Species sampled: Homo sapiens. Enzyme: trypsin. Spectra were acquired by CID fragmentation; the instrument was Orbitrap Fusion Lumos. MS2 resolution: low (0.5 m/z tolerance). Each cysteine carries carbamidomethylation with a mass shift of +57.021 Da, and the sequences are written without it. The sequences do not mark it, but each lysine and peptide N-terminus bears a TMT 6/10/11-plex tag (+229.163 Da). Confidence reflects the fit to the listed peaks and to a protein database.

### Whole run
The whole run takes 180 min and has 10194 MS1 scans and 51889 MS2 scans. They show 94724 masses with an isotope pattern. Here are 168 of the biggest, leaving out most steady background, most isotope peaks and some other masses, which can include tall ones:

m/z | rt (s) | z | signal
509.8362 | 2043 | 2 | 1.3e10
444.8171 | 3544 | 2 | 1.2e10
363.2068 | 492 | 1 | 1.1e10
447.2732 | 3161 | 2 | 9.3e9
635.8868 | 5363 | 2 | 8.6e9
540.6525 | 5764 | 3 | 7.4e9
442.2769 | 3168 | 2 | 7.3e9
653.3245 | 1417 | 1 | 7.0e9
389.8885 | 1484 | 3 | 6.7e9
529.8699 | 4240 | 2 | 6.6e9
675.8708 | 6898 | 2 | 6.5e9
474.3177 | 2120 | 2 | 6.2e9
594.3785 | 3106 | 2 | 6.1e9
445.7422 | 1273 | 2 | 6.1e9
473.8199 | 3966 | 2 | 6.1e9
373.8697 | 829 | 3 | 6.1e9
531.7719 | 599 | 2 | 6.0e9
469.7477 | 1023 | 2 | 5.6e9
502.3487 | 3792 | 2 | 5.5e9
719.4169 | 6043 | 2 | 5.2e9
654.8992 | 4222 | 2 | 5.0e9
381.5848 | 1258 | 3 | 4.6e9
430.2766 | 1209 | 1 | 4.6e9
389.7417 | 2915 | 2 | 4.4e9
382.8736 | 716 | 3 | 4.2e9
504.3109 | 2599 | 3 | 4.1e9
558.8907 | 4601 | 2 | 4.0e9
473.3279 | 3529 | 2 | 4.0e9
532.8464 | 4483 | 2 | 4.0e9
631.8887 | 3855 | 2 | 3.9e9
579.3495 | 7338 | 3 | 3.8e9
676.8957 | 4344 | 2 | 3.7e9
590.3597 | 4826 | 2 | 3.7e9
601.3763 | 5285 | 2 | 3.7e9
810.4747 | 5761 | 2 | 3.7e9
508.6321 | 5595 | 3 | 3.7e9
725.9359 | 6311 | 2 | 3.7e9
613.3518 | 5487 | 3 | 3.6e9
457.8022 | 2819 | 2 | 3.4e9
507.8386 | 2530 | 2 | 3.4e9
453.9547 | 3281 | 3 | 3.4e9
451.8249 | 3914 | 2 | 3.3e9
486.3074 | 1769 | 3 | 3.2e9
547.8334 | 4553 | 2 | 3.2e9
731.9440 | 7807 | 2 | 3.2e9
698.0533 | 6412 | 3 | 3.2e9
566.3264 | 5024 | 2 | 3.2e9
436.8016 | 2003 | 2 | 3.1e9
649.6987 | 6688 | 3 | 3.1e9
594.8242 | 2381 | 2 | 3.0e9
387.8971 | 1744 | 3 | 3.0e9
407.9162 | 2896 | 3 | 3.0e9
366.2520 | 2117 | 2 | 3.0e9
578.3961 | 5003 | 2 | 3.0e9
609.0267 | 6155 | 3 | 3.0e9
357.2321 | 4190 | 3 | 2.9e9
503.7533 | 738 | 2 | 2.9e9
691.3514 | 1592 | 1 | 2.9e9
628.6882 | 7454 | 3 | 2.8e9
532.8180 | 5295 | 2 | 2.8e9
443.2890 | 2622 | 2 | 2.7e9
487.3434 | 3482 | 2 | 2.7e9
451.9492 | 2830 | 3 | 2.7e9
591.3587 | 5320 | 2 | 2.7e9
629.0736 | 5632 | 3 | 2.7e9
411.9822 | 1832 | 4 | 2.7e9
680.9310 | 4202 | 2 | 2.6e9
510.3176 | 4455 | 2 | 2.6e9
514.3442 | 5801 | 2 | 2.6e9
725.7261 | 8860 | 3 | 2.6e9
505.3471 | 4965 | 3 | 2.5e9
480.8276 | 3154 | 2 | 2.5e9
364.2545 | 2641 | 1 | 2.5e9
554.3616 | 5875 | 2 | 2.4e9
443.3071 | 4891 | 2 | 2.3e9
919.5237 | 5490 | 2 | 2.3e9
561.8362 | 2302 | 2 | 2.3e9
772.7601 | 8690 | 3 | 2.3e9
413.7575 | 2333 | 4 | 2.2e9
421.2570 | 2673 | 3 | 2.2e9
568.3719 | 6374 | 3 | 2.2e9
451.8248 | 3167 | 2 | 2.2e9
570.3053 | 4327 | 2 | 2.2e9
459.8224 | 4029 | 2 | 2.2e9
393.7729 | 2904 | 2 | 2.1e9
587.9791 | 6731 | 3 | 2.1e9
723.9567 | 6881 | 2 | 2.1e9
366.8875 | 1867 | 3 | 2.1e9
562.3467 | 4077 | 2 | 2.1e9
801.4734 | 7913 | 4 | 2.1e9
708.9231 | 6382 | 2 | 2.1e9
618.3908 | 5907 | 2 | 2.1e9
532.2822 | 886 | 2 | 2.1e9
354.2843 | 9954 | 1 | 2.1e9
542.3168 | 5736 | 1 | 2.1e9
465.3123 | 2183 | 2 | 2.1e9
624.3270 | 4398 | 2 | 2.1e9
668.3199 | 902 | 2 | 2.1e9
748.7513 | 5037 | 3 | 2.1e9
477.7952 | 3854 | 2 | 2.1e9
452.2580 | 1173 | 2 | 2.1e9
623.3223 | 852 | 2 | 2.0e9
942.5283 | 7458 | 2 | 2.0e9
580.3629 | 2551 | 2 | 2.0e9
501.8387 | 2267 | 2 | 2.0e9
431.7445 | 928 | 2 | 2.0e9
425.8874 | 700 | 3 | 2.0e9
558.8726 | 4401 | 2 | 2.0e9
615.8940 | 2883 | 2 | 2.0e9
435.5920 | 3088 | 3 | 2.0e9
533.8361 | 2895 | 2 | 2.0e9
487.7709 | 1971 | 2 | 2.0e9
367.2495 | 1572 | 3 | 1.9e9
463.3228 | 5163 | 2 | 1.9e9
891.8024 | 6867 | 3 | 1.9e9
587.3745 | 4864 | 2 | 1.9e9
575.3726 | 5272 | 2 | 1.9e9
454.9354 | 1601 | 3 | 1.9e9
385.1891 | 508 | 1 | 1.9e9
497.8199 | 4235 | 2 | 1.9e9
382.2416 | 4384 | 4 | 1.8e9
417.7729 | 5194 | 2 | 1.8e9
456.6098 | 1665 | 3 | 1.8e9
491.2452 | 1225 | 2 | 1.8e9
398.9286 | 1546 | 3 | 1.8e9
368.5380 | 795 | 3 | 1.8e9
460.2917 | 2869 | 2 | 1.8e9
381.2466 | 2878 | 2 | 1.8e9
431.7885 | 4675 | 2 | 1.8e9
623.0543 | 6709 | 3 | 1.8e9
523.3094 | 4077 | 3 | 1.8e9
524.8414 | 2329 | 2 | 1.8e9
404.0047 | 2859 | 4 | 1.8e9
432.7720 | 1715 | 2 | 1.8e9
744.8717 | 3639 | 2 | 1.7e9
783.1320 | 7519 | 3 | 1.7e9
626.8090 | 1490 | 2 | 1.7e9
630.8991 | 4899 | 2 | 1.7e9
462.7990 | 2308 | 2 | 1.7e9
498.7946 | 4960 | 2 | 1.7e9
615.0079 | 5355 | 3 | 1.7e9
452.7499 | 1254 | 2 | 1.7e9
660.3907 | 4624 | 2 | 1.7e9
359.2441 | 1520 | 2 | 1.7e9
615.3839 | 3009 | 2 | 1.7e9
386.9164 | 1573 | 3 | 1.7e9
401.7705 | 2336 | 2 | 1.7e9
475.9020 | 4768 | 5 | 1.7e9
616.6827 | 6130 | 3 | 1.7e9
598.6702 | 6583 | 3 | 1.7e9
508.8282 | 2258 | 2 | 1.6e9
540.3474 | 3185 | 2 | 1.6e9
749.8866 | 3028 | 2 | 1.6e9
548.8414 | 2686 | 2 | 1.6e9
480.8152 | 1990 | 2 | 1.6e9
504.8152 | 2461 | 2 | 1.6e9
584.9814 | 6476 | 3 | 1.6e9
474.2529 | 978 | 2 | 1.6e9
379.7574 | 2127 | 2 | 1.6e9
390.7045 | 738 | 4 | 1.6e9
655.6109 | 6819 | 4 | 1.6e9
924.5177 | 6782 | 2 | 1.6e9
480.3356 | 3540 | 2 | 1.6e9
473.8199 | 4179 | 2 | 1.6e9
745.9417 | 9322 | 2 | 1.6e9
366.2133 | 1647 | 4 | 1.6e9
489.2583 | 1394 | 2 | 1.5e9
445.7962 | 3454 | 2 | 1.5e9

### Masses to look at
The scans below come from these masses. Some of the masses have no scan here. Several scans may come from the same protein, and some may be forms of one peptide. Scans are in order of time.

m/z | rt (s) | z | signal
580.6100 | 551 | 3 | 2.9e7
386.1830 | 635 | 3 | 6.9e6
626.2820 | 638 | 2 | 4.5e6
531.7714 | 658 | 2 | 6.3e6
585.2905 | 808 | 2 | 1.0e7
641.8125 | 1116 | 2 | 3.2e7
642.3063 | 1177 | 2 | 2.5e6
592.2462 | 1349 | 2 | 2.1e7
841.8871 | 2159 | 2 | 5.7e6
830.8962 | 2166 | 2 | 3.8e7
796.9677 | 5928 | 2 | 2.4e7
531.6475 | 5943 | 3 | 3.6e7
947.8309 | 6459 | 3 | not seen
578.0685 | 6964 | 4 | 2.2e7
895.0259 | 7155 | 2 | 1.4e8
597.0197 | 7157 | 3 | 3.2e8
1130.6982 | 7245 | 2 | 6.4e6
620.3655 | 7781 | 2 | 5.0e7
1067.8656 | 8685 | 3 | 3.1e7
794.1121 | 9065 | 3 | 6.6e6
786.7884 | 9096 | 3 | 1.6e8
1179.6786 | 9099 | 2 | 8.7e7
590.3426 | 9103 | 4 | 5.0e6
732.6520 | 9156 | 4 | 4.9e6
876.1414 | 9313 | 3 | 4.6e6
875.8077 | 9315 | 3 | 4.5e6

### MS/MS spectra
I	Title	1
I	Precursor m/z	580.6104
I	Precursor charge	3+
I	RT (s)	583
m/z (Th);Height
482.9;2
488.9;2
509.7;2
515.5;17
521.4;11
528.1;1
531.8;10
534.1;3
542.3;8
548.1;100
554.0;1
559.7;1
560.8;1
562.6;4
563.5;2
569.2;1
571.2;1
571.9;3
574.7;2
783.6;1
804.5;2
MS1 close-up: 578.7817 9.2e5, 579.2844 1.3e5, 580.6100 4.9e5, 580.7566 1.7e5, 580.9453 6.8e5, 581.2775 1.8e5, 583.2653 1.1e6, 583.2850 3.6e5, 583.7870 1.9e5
Assigned peaks: 804.5 [b11^2+]
Best hit: QQQQQQQQHSEN
Posterior probability: 0.60
Source protein: ATP-dependent RNA helicase DHX29 (DHX29, Q7Z478), if the peptide is right

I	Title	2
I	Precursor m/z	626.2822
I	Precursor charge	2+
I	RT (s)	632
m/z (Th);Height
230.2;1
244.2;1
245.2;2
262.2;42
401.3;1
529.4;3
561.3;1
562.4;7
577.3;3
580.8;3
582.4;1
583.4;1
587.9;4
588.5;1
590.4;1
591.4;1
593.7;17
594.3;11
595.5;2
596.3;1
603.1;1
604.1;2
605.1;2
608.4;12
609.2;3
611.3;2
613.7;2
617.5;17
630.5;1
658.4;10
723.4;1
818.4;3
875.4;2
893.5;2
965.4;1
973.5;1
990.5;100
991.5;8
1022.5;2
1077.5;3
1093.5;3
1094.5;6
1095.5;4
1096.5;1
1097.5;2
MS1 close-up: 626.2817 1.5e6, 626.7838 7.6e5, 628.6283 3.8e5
Assigned peaks: 262.2 [y2]; 594.3 [y5]; 529.4 [b4]; 658.4 [b5]; 818.4 [b6]; 875.4 [b7]; 990.5 [b8]; 1077.5 [b9]; 577.3 [y5-NH3]; 617.5 [prec-H2O^2+]; 595.5 [y5 isotope]; 991.5 [b8 isotope]
Best hit: GGGQECGDSR
Posterior probability: 0.99
Source protein: Zinc finger ZZ-type and EF-hand domain-containing protein 1 (ZZEF1, O43149)

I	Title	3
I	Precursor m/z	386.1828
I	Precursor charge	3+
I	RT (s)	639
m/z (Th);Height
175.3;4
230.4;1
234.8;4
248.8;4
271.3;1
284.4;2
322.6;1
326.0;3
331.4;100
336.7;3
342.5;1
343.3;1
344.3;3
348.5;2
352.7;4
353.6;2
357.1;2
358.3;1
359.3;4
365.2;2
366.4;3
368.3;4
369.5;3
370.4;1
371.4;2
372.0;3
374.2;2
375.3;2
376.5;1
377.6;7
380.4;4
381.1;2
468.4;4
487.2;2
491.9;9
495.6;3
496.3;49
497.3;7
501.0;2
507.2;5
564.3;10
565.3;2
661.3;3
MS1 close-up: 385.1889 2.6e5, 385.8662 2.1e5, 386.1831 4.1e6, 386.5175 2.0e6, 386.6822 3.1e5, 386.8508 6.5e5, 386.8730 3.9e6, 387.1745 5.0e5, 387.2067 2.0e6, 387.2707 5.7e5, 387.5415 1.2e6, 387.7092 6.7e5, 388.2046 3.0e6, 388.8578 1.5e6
Assigned peaks: 175.3 [y1]; 507.2 [y4]; 564.3 [y5]; 661.3 [y6]; 359.3 [b1]; 496.3 [b2]; 248.8 [b2^2+]; 326.0 [b4^2+]; 491.9 [b7^2+]; 468.4 [a2]; 331.4 [y6^2+ or a1]; 497.3 [b2 isotope]; 565.3 [y5 isotope]
Best hit: EHPGGCDR
Posterior probability: 0.90
Source protein: PH and SEC7 domain-containing protein 3 (PSD3, Q9NYI0)

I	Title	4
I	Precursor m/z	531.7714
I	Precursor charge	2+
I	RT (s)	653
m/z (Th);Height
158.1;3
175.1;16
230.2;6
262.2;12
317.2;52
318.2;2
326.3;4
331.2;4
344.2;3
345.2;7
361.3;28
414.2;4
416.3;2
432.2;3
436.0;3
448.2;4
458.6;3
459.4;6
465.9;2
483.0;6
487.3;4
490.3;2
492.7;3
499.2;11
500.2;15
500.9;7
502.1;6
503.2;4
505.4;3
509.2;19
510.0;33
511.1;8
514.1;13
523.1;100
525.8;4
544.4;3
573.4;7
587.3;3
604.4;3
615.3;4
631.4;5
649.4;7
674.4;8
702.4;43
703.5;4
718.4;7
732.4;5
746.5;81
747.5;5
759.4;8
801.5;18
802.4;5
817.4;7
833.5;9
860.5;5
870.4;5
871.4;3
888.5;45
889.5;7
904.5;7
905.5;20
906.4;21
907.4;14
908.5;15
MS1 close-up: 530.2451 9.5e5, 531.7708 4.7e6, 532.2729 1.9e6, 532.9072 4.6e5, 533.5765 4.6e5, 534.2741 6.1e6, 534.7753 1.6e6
Assigned peaks: 175.1 [y1]; 361.3 [y3]; 490.3 [y4]; 604.4 [y5]; 732.4 [y6]; 331.2 [b1]; 459.4 [b2]; 573.4 [b3]; 702.4 [b4]; 759.4 [b5]; 888.5 [b6]; 344.2 [y3-NH3]; 587.3 [y5-NH3]; 870.4 [b6-H2O]; 674.4 [a4]; 860.5 [a6]; 523.1 [prec-H2O^2+]; 703.5 [b4 isotope]; 889.5 [b6 isotope]
Best hit: TQNEGER
Posterior probability: 0.98
Source protein: Kinesin-like protein KIF20B (KIF20B, Q96Q89)

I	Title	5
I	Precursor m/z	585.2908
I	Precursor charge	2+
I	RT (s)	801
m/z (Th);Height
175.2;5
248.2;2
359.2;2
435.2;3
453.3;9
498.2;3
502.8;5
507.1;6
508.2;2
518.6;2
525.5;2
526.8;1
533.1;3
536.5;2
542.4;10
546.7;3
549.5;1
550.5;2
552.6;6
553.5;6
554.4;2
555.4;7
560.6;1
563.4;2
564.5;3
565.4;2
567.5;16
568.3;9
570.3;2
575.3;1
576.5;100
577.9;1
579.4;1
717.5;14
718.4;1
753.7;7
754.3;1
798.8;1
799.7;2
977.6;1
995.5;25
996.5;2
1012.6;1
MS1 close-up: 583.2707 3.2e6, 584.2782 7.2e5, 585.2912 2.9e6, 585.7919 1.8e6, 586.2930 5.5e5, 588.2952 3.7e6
Assigned peaks: 175.2 [y1]; 453.3 [y3]; 568.3 [y4]; 717.5 [b4]; 995.5 [b6]; 435.2 [y3-H2O]; 576.5 [prec-H2O^2+]; 718.4 [b4 isotope]; 996.5 [b6 isotope]
Best hit: ERSDYDR
Posterior probability: 0.85
Source protein: Serrate RNA effector molecule homolog (SRRT, Q9BXP5)

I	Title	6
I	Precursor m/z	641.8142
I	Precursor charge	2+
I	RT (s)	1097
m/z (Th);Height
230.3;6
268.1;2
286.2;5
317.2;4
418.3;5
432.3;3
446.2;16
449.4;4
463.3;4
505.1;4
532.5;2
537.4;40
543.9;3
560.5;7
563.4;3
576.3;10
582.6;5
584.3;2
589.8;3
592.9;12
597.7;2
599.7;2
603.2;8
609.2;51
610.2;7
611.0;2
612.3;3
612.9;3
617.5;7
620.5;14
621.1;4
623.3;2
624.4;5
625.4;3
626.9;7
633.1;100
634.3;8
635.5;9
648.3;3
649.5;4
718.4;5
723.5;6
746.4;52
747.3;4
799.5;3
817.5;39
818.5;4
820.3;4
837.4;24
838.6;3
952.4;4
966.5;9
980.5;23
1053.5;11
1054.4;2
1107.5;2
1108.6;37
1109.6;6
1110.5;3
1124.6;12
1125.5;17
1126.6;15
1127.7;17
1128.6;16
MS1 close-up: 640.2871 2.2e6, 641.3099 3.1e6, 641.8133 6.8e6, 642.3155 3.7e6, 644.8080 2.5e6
Assigned peaks: 537.4 [y4]; 723.5 [y6]; 837.4 [y7]; 966.5 [y8]; 317.2 [b1]; 446.2 [b2]; 560.5 [b3]; 746.4 [b5]; 817.5 [b6]; 980.5 [b7]; 1108.6 [b8]; 286.2 [y2-NH3]; 449.4 [y3-NH3]; 648.3 [y5-H2O]; 820.3 [y7-NH3]; 799.5 [b6-H2O]; 418.3 [a2]; 532.5 [a3]; 718.4 [a5]; 633.1 [prec-H2O^2+]; 747.3 [b5 isotope]; 818.5 [b6 isotope]; 1109.6 [b8 isotope]
Best hit: SENGEAYQR
Posterior probability: 0.99
Source protein: Zinc transporter ZIP11 (SLC39A11, Q8N1S5)

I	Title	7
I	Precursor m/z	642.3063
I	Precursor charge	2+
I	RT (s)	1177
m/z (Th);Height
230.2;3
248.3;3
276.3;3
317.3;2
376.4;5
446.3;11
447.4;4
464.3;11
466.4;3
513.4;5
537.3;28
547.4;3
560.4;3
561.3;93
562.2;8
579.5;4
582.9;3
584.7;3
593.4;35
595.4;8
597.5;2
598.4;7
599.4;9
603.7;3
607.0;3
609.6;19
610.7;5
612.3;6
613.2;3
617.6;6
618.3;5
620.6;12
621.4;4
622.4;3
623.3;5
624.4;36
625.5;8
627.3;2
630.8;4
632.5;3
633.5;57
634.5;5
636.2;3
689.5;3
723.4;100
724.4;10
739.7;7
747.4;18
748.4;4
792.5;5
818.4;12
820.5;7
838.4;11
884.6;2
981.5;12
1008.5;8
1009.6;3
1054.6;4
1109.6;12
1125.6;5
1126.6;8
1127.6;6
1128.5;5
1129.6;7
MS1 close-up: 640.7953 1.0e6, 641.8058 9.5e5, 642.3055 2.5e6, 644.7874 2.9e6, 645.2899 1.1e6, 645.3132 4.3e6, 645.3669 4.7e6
Compared with scan 6, this peptide measures about 0.98 Da heavier. Shared peaks include scan 6's b1, b2, y4 and y6.
Assigned peaks: 466.4 [y3]; 537.3 [y4]; 723.4 [y6]; 838.4 [y7]; 317.3 [b1]; 446.3 [b2]; 561.3 [b3]; 618.3 [b4]; 747.4 [b5]; 818.4 [b6]; 981.5 [b7]; 1109.6 [b8]; 820.5 [y7-H2O]; 633.5 [prec-H2O^2+]; 447.4 [b2 isotope]; 562.2 [b3 isotope]; 724.4 [y6 isotope]; 748.4 [b5 isotope]
Best hit: SEN(deam)GEAYQR
Posterior probability: 0.99
Source protein: Zinc transporter ZIP11 (SLC39A11, Q8N1S5)

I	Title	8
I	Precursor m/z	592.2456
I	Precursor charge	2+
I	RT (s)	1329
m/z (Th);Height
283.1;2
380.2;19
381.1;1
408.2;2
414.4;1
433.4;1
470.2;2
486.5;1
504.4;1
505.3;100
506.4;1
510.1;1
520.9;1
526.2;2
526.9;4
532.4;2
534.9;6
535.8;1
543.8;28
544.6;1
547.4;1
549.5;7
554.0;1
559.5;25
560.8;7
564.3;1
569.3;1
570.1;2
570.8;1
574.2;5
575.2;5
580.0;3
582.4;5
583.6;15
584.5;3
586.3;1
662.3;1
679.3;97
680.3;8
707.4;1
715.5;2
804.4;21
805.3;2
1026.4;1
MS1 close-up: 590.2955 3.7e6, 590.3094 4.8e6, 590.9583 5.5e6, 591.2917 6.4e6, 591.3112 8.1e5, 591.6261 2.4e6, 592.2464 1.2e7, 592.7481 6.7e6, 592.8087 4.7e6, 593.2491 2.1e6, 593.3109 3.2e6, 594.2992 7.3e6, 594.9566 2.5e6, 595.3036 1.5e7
Assigned peaks: no ion series assigned
Best hit: no reliable match

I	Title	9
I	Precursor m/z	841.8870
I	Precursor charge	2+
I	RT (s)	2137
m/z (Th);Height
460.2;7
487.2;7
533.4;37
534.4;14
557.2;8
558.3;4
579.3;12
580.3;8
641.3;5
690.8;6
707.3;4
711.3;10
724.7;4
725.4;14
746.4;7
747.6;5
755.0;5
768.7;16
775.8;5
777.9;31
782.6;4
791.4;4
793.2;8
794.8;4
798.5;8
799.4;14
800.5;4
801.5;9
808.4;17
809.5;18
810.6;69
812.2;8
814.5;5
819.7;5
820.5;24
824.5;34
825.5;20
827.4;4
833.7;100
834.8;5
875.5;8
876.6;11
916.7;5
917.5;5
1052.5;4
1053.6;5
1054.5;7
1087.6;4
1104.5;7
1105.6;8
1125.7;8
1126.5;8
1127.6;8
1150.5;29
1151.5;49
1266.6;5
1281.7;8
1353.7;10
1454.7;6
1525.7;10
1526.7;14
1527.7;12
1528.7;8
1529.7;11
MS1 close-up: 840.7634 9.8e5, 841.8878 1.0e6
Assigned peaks: 579.3 [y5]; 707.3 [y6]; 808.4 [y7]; 1150.5 [y10]; 533.4 [b3]; 746.4 [b5]; 875.5 [b6]; 1104.5 [b8]; 791.4 [y7-NH3]; 1087.6 [b8-NH3]; 1281.7 [b10-NH3]; 534.4 [b3 isotope]
Best hit: TSDVNETQPPQSE plus a sodium ion in place of a proton (+21.982 Da), site not determined
Posterior probability: 0.30
Source protein: Myosin-10 (MYH10, P35580), if the peptide is right

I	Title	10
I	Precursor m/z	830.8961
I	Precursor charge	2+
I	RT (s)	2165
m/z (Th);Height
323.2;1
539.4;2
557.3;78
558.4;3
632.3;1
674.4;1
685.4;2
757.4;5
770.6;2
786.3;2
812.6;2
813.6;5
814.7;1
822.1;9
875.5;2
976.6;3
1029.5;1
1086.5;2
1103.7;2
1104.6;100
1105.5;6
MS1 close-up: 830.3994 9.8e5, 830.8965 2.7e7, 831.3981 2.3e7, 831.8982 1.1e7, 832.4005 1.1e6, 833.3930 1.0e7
Assigned peaks: 557.3 [y5]; 685.4 [y6]; 1029.5 [y9]; 875.5 [b6]; 976.6 [b7]; 1104.6 [b8]; 539.4 [y5-H2O]; 1086.5 [b8-H2O]; 822.1 [prec-H2O^2+]; 558.4 [y5 isotope]; 1105.5 [b8 isotope]
Best hit: TSDVNETQPPQSE
Posterior probability: 0.90
Source protein: Myosin-10 (MYH10, P35580)

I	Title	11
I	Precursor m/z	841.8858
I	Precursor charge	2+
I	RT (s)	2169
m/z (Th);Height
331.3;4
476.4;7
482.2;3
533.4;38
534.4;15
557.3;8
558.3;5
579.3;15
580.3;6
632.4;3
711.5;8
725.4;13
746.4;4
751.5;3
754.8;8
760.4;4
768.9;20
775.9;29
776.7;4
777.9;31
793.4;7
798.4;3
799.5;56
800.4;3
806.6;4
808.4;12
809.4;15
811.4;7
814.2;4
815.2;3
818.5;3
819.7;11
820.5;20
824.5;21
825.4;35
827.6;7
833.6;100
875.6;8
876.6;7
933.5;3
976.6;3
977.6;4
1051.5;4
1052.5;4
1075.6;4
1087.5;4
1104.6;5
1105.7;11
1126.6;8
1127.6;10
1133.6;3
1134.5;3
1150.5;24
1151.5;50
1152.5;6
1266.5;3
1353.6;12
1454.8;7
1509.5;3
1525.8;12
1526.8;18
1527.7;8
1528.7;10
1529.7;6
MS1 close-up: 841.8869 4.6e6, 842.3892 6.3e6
Against scan 10, the neutral mass is about 21.98 Da heavier. Recurring here: scan 10's b6, b7 and b8. Moved by the same mass: scan 10's y5 to 579.3, y9 to 1051.5.
Assigned peaks: 482.2 [y4]; 579.3 [y5]; 808.4 [y7]; 1051.5 [y9]; 1150.5 [y10]; 331.3 [b1]; 533.4 [b3]; 632.4 [b4]; 746.4 [b5]; 875.6 [b6]; 976.6 [b7]; 1104.6 [b8]; 1133.6 [y10-NH3]; 1087.5 [b8-NH3]; 534.4 [b3 isotope]; 580.3 [y5 isotope]
Best hit: TSDVNETQPPQSE + a sodium ion in place of a proton (+21.982 Da) (site open)
Posterior probability: 0.90
Source protein: Myosin-10 (MYH10, P35580)

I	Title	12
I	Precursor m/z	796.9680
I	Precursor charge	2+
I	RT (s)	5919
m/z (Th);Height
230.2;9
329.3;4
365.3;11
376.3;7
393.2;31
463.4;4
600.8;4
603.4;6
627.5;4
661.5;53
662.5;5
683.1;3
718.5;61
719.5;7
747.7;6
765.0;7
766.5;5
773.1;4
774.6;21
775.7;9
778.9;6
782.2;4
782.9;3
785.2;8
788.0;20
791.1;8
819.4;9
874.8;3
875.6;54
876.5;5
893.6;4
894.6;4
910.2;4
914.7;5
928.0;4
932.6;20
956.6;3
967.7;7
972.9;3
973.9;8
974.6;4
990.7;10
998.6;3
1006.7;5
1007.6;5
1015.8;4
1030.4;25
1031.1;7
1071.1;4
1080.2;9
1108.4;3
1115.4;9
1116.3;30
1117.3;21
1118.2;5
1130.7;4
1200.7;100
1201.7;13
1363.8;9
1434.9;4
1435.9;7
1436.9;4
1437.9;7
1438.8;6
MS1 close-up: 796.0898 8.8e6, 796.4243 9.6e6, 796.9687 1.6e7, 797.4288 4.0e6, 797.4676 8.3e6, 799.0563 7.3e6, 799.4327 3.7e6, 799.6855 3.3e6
Assigned peaks: 376.3 [y1]; 463.4 [y2]; 661.5 [y4]; 774.6 [y5]; 875.6 [y6]; 990.7 [y7]; 1200.7 [y9]; 393.2 [b1]; 603.4 [b3]; 718.5 [b4]; 819.4 [b5]; 932.6 [b6]; 1130.7 [b8]; 914.7 [b6-H2O]; 365.3 [a1]; 788.0 [prec-H2O^2+]; 662.5 [y4 isotope]; 719.5 [b4 isotope]; 775.7 [y5 isotope]; 876.5 [y6 isotope]; 1201.7 [y9 isotope]
Best hit: YPIDTLPTSK
Posterior probability: 0.99
Source protein: Lysocardiolipin acyltransferase 1 (LCLAT1, Q6UWP7)

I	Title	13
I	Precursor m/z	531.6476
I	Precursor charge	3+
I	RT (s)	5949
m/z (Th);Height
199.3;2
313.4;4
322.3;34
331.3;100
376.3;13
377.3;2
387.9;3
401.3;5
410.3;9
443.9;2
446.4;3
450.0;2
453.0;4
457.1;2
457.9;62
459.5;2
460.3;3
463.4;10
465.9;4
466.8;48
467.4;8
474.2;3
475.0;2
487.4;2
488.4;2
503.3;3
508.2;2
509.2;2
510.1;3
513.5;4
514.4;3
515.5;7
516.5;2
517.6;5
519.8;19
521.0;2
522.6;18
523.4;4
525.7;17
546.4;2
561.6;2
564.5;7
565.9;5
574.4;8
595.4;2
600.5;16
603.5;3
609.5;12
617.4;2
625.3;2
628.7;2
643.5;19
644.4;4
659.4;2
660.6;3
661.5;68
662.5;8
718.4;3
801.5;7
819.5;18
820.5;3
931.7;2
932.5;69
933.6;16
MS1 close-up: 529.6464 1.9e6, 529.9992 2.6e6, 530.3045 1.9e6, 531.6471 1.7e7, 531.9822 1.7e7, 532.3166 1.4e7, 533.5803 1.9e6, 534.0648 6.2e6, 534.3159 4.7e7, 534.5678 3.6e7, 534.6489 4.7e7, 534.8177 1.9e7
Same neutral mass as scan 12, at another charge. The peaks in common include that scan's b3, b4, b5, b6, y1, y2 and y4.
Assigned peaks: 376.3 [y1]; 463.4 [y2]; 564.5 [y3]; 661.5 [y4]; 331.3 [y4^2+]; 387.9 [y5^2+]; 603.5 [b3]; 718.4 [b4]; 819.5 [b5]; 410.3 [b5^2+]; 932.5 [b6]; 466.8 [b6^2+]; 515.5 [b7^2+]; 565.9 [b8^2+]; 609.5 [b9^2+]; 643.5 [y4-H2O]; 801.5 [b5-H2O]; 457.9 [b6-H2O^2+]; 600.5 [b9-H2O^2+]; 525.7 [prec-H2O^3+]; 377.3 [y1 isotope]; 644.4 [y4-H2O isotope]; 662.5 [y4 isotope]; 820.5 [b5 isotope]; 933.6 [b6 isotope]
Best hit: YPIDTLPTSK
Posterior probability: 0.99
Source protein: Lysocardiolipin acyltransferase 1 (LCLAT1, Q6UWP7)

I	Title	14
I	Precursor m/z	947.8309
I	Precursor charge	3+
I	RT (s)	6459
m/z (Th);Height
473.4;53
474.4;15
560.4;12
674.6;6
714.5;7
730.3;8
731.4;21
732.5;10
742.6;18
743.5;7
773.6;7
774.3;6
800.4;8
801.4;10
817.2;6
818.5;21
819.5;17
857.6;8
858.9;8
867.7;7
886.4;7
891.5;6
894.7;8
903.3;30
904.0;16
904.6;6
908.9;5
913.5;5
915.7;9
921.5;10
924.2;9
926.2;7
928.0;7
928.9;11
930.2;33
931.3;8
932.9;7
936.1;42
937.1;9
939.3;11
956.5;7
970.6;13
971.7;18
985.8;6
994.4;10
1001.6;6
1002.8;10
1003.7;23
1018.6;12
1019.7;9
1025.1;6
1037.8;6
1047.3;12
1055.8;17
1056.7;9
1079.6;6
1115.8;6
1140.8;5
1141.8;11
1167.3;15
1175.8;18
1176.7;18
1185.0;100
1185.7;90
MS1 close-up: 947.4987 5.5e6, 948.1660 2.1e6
Assigned peaks: 473.4 [y2]; 560.4 [y3]; 731.4 [y5]; 818.5 [y6]; 1018.6 [y8]; 936.1 [y18^2+]; 742.6 [b5]; 857.6 [b6]; 970.6 [b7]; 1055.8 [b20^2+]; 1185.0 [b23^2+]; 801.4 [y6-NH3]; 913.5 [y7-H2O]; 1001.6 [y8-NH3]; 903.3 [b17-H2O^2+]; 1175.8 [b23-H2O^2+]; 474.4 [y2 isotope]; 732.5 [y5 isotope]; 743.5 [b5 isotope]; 1019.7 [y8 isotope]
Best hit: AQSLIDLGSSSSTSSTASLSGNSPK picked at isotope +1
Posterior probability: 0.60
Also possible: AQ(deam)SLIDLGSSSSTSSTASLSGNSPK - 0.20
Source protein: Intersectin-2 (ITSN2, Q9NZM3), if the peptide is right

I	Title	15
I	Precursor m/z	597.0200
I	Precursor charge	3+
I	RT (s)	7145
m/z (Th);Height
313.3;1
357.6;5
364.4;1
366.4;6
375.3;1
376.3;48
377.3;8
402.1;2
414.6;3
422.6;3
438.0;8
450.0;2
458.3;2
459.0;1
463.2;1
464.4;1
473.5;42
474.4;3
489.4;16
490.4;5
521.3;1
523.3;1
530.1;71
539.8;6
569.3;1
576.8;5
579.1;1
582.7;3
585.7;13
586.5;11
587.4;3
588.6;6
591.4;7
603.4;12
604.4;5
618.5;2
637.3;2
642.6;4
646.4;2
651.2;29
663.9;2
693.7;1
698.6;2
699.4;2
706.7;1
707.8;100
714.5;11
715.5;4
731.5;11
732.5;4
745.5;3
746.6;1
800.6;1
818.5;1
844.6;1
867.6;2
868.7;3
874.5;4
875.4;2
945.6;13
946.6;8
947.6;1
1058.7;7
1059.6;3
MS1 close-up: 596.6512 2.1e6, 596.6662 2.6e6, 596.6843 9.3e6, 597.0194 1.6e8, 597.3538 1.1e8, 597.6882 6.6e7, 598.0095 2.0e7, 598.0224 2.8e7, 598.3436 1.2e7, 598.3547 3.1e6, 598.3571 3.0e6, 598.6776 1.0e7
Assigned peaks: 376.3 [y1]; 489.4 [y2]; 603.4 [y3]; 731.5 [y4]; 366.4 [y4^2+]; 745.5 [b5]; 874.5 [b6]; 438.0 [b6^2+]; 945.6 [b7]; 473.5 [b7^2+]; 1058.7 [b8]; 530.1 [b8^2+]; 651.2 [b10^2+]; 707.8 [b11^2+]; 698.6 [b11-H2O^2+]; 377.3 [y1 isotope]; 490.4 [y2 isotope]; 604.4 [y3 isotope]; 732.5 [y4 isotope]; 746.6 [b5 isotope]; 875.4 [b6 isotope]; 946.6 [b7 isotope]; 1059.6 [b8 isotope]
Best hit: DLSTVEALQNLK
Posterior probability: 0.99
Source protein: Acidic leucine-rich nuclear phosphoprotein 32 family member E (ANP32E, Q9BTT0)

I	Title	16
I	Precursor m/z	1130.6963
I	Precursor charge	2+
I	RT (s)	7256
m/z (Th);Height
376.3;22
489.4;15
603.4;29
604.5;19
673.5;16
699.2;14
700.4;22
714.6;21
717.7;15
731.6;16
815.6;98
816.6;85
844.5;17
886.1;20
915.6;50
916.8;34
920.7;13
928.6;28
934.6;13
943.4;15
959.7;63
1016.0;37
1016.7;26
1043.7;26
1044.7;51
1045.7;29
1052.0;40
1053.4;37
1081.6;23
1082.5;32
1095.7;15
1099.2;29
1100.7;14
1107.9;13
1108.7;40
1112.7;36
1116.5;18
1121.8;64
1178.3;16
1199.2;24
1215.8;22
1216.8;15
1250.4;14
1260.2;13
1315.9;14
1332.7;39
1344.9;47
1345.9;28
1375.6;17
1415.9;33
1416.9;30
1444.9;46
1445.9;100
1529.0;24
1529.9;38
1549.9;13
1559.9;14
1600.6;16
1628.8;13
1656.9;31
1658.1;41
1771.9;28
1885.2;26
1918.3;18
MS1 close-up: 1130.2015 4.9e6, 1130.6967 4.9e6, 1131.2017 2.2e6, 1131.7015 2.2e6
Assigned peaks: 376.3 [y1]; 489.4 [y2]; 603.4 [y3]; 731.6 [y4]; 844.5 [y5]; 915.6 [y6]; 1044.7 [y7]; 1444.9 [y11]; 1559.9 [y12]; 700.4 [b2]; 815.6 [b3]; 928.6 [b4]; 1215.8 [b7]; 1344.9 [b8]; 1415.9 [b9]; 1529.0 [b10]; 1656.9 [b11]; 886.1 [b12^2+]; 916.8 [y6 isotope]; 1045.7 [y7 isotope]; 1216.8 [b7 isotope]; 1345.9 [b8 isotope]; 1416.9 [b9 isotope]
Best hit: IKDLSTVEALQNLK picked at isotope +1
Posterior probability: 0.99
Source protein: Acidic leucine-rich nuclear phosphoprotein 32 family member E (ANP32E, Q9BTT0)

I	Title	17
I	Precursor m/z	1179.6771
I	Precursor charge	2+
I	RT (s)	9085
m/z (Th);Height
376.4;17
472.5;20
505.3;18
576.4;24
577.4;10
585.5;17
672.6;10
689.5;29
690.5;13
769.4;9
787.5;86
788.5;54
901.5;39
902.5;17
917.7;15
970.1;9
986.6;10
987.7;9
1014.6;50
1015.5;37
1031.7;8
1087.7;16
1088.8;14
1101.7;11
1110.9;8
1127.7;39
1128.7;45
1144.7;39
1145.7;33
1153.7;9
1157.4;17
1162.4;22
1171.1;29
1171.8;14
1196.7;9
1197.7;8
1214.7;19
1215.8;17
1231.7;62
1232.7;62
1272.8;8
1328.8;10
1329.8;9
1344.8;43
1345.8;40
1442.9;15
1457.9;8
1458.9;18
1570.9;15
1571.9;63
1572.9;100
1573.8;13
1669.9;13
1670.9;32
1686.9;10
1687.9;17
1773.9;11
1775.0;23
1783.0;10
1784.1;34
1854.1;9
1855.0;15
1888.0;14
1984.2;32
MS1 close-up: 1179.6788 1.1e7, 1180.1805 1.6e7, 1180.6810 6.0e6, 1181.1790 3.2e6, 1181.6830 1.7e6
Assigned peaks: 376.4 [y1]; 505.3 [y2]; 576.4 [y3]; 689.5 [y4]; 788.5 [y5]; 917.7 [y6]; 1087.7 [y8]; 1144.7 [y9]; 1231.7 [y10]; 1344.8 [y11]; 1457.9 [y12]; 1571.9 [y13]; 1686.9 [y14]; 1773.9 [y15]; 472.5 [b2]; 585.5 [b3]; 787.5 [b5]; 901.5 [b6]; 1014.6 [b7]; 1127.7 [b8]; 1214.7 [b9]; 1328.8 [b11]; 1570.9 [b13]; 1669.9 [b14]; 1783.0 [b15]; 1854.1 [b16]; 769.4 [b5-H2O]; 1110.9 [b8-NH3]; 1196.7 [b9-H2O]; 986.6 [a7]; 577.4 [y3 isotope]; 690.5 [y4 isotope]; 902.5 [b6 isotope]; 1015.5 [b7 isotope]; 1088.8 [y8 isotope]; 1145.7 [y9 isotope]; 1215.8 [b9 isotope]; 1329.8 [b11 isotope]; 1345.8 [y11 isotope]
Best hit: LELSDNIISGGLEVLAEK
Posterior probability: 0.99
Source protein: Acidic leucine-rich nuclear phosphoprotein 32 family member E (ANP32E, Q9BTT0)

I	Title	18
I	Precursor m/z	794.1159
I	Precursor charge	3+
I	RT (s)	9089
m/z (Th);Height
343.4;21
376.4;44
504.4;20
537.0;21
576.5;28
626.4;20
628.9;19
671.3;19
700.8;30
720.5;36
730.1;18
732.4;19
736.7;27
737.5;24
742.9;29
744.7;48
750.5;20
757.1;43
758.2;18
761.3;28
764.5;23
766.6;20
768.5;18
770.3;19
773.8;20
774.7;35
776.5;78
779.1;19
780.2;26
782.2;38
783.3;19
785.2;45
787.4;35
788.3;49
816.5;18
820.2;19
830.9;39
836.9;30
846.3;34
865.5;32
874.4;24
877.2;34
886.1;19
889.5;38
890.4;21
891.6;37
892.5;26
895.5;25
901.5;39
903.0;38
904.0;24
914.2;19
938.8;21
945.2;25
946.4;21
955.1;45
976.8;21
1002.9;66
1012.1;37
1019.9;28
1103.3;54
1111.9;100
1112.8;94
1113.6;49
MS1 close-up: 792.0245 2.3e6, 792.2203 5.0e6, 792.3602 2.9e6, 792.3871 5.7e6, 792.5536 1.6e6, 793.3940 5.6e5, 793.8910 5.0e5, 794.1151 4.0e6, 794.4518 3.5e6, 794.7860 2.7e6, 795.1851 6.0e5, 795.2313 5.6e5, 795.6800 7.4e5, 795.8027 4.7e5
Assigned peaks: 376.4 [y1]; 576.5 [y3]; 955.1 [y16^2+]; 1019.9 [y17^2+]; 343.4 [b1]; 787.4 [b5]; 901.5 [b6]; 903.0 [b15^2+]; 938.8 [b16^2+]; 1002.9 [b17^2+]; 671.3 [y4-H2O]
Best hit: LELSDNIISGGLEVLAEK plus a sodium ion in place of a proton (+21.982 Da), site not determined
Posterior probability: 0.40
Source protein: Acidic leucine-rich nuclear phosphoprotein 32 family member E (ANP32E, Q9BTT0), if the peptide is right

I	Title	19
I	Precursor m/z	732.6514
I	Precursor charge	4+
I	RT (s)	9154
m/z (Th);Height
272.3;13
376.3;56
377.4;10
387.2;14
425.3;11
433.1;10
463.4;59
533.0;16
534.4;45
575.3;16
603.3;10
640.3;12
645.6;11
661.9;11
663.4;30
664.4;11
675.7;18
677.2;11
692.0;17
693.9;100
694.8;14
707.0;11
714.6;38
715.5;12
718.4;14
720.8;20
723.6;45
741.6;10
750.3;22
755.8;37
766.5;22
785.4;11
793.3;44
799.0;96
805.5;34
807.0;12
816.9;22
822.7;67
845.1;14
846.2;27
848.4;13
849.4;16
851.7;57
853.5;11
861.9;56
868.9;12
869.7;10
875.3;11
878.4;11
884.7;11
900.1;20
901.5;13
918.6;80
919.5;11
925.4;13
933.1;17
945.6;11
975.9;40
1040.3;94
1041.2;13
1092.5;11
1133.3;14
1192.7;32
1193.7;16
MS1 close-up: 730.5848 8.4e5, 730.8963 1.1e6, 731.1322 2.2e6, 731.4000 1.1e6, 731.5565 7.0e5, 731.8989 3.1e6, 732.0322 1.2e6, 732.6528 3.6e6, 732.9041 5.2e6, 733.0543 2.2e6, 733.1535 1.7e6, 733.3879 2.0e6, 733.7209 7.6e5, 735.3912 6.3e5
Assigned peaks: 376.3 [y1]; 463.4 [y2]; 534.4 [y3]; 663.4 [y4]; 849.4 [y5]; 425.3 [y5^2+]; 1092.5 [y7]; 603.3 [y8^2+]; 805.5 [b12^2+]; 861.9 [b13^2+]; 918.6 [b14^2+]; 975.9 [b15^2+]; 1040.3 [b16^2+]; 645.6 [b4 or y4-H2O]; 1133.3 [b17^2+ or y17-H2O^2+]; 377.4 [y1 isotope]; 664.4 [y4 isotope]
Best hit: STQVPHFLLEDLLLNEWEASK
Posterior probability: 0.99
Source protein: ATP-dependent RNA helicase DHX29 (DHX29, Q7Z478)

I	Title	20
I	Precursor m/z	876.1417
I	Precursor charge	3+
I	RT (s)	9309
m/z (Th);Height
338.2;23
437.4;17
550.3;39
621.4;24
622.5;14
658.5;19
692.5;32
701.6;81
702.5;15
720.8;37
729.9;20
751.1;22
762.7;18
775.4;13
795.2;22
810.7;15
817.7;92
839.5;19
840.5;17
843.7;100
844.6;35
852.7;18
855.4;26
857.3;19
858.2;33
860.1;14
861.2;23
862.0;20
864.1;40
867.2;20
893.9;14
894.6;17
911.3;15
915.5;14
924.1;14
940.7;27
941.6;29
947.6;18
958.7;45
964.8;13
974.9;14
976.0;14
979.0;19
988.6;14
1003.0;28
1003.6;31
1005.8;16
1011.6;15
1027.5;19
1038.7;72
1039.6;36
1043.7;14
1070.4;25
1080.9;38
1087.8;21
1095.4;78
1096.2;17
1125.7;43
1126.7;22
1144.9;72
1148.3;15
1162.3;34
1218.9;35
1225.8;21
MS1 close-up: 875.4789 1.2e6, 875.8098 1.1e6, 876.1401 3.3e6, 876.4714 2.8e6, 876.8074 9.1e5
Assigned peaks: 338.2 [y2]; 437.4 [y3]; 550.3 [y4]; 621.4 [y5]; 692.5 [y6]; 839.5 [y7]; 1011.6 [y9]; 1125.7 [y10]; 1148.3 [y22^2+]; 658.5 [b4]; 1087.8 [b9]; 701.6 [b12^2+]; 751.1 [b13^2+]; 843.7 [b15^2+]; 1038.7 [b19^2+]; 1095.4 [b20^2+]; 1144.9 [b21^2+]; 958.7 [b17-H2O^2+]; 940.7 [y8 or y18-NH3^2+]; 1126.7 [y10 isotope]
Best hit: TDIVAGSTIDQAVNATFAALVYR picked at isotope +1
Posterior probability: 0.99
Source protein: Zinc finger ZZ-type and EF-hand domain-containing protein 1 (ZZEF1, O43149)

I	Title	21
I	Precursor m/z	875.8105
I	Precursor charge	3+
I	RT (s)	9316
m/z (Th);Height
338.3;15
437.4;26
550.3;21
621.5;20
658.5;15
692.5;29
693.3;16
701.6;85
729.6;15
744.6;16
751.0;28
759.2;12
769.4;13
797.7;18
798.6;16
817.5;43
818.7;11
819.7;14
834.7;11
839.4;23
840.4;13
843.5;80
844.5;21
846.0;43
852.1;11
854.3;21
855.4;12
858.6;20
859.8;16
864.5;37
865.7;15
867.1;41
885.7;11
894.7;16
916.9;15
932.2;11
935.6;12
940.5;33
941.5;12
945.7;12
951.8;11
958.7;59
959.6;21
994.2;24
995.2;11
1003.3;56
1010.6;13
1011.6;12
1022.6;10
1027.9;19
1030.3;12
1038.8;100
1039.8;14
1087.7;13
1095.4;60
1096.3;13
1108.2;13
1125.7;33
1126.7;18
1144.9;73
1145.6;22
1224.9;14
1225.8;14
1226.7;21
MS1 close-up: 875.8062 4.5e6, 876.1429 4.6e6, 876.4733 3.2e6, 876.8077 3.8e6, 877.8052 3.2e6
Assigned peaks: 338.3 [y2]; 437.4 [y3]; 550.3 [y4]; 621.5 [y5]; 692.5 [y6]; 839.4 [y7]; 940.5 [y8]; 1125.7 [y10]; 1224.9 [y11]; 658.5 [b4]; 729.6 [b5]; 1087.7 [b9]; 701.6 [b12^2+]; 751.0 [b13^2+]; 843.5 [b15^2+]; 1003.3 [b18^2+]; 1038.8 [b19^2+]; 1095.4 [b20^2+]; 1144.9 [b21^2+]; 834.7 [b15-H2O^2+]; 958.7 [b17-H2O^2+]; 693.3 [y6 isotope]; 840.4 [y7 isotope]; 941.5 [y8 isotope]; 1126.7 [y10 isotope]
Best hit: TDIVAGSTIDQAVNATFAALVYR
Posterior probability: 0.99
Source protein: Zinc finger ZZ-type and EF-hand domain-containing protein 1 (ZZEF1, O43149)

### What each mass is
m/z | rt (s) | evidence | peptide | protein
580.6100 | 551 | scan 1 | QQQQQQQQHSEN (uncertain) | DHX29, if the peptide is right
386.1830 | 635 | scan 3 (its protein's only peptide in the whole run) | EHPGGCDR | PSD3 (rests on one peptide)
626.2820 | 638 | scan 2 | GGGQECGDSR | ZZEF1
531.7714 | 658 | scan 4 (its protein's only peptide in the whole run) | TQNEGER | KIF20B (rests on one peptide)
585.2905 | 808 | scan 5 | ERSDYDR | SRRT
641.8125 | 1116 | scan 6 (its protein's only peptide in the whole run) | SENGEAYQR | SLC39A11 (rests on one peptide)
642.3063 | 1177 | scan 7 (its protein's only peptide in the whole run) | SEN(deam)GEAYQR | SLC39A11 (rests on one peptide)
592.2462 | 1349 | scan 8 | unknown | -
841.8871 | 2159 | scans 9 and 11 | TSDVNETQPPQSE with a sodium ion in place of a proton (+21.982 Da); the site is not settled | MYH10
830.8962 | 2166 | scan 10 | TSDVNETQPPQSE | MYH10
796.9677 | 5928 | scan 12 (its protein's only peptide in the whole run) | YPIDTLPTSK | LCLAT1 (rests on one peptide)
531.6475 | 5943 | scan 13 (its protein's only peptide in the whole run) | YPIDTLPTSK | LCLAT1 (rests on one peptide)
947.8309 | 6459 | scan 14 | AQSLIDLGSSSSTSSTASLSGNSPK picked at isotope +1 (uncertain) | ITSN2, if the peptide is right
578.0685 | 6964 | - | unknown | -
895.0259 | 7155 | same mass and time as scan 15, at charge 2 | DLSTVEALQNLK | ANP32E
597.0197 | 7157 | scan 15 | DLSTVEALQNLK | ANP32E
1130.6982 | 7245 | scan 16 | IKDLSTVEALQNLK picked at isotope +1 | ANP32E
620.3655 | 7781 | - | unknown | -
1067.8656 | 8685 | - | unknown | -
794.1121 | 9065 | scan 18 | LELSDNIISGGLEVLAEK and a sodium ion in place of a proton (+21.982 Da), position not fixed by the fragments (only a guess) | ANP32E, if the peptide is right
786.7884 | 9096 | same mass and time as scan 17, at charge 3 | LELSDNIISGGLEVLAEK | ANP32E
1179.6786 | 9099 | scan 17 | LELSDNIISGGLEVLAEK | ANP32E
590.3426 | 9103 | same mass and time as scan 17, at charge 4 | LELSDNIISGGLEVLAEK | ANP32E
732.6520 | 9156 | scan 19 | STQVPHFLLEDLLLNEWEASK | DHX29
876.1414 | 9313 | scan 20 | TDIVAGSTIDQAVNATFAALVYR picked at isotope +1 | ZZEF1
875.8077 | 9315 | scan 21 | TDIVAGSTIDQAVNATFAALVYR | ZZEF1

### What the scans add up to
- Scans 2, 20 and 21: 2 peptides of Zinc finger ZZ-type and EF-hand domain-containing protein 1 (ZZEF1, O43149). These scans cover residues 1325-1347 and 2307-2316 of its 2961 residues.
- Scans 15, 16 and 17: 3 peptides of Acidic leucine-rich nuclear phosphoprotein 32 family member E (ANP32E, Q9BTT0). These scans cover residues 69-86 and 100-113 of its 268 residues. Scan 18 may belong here too.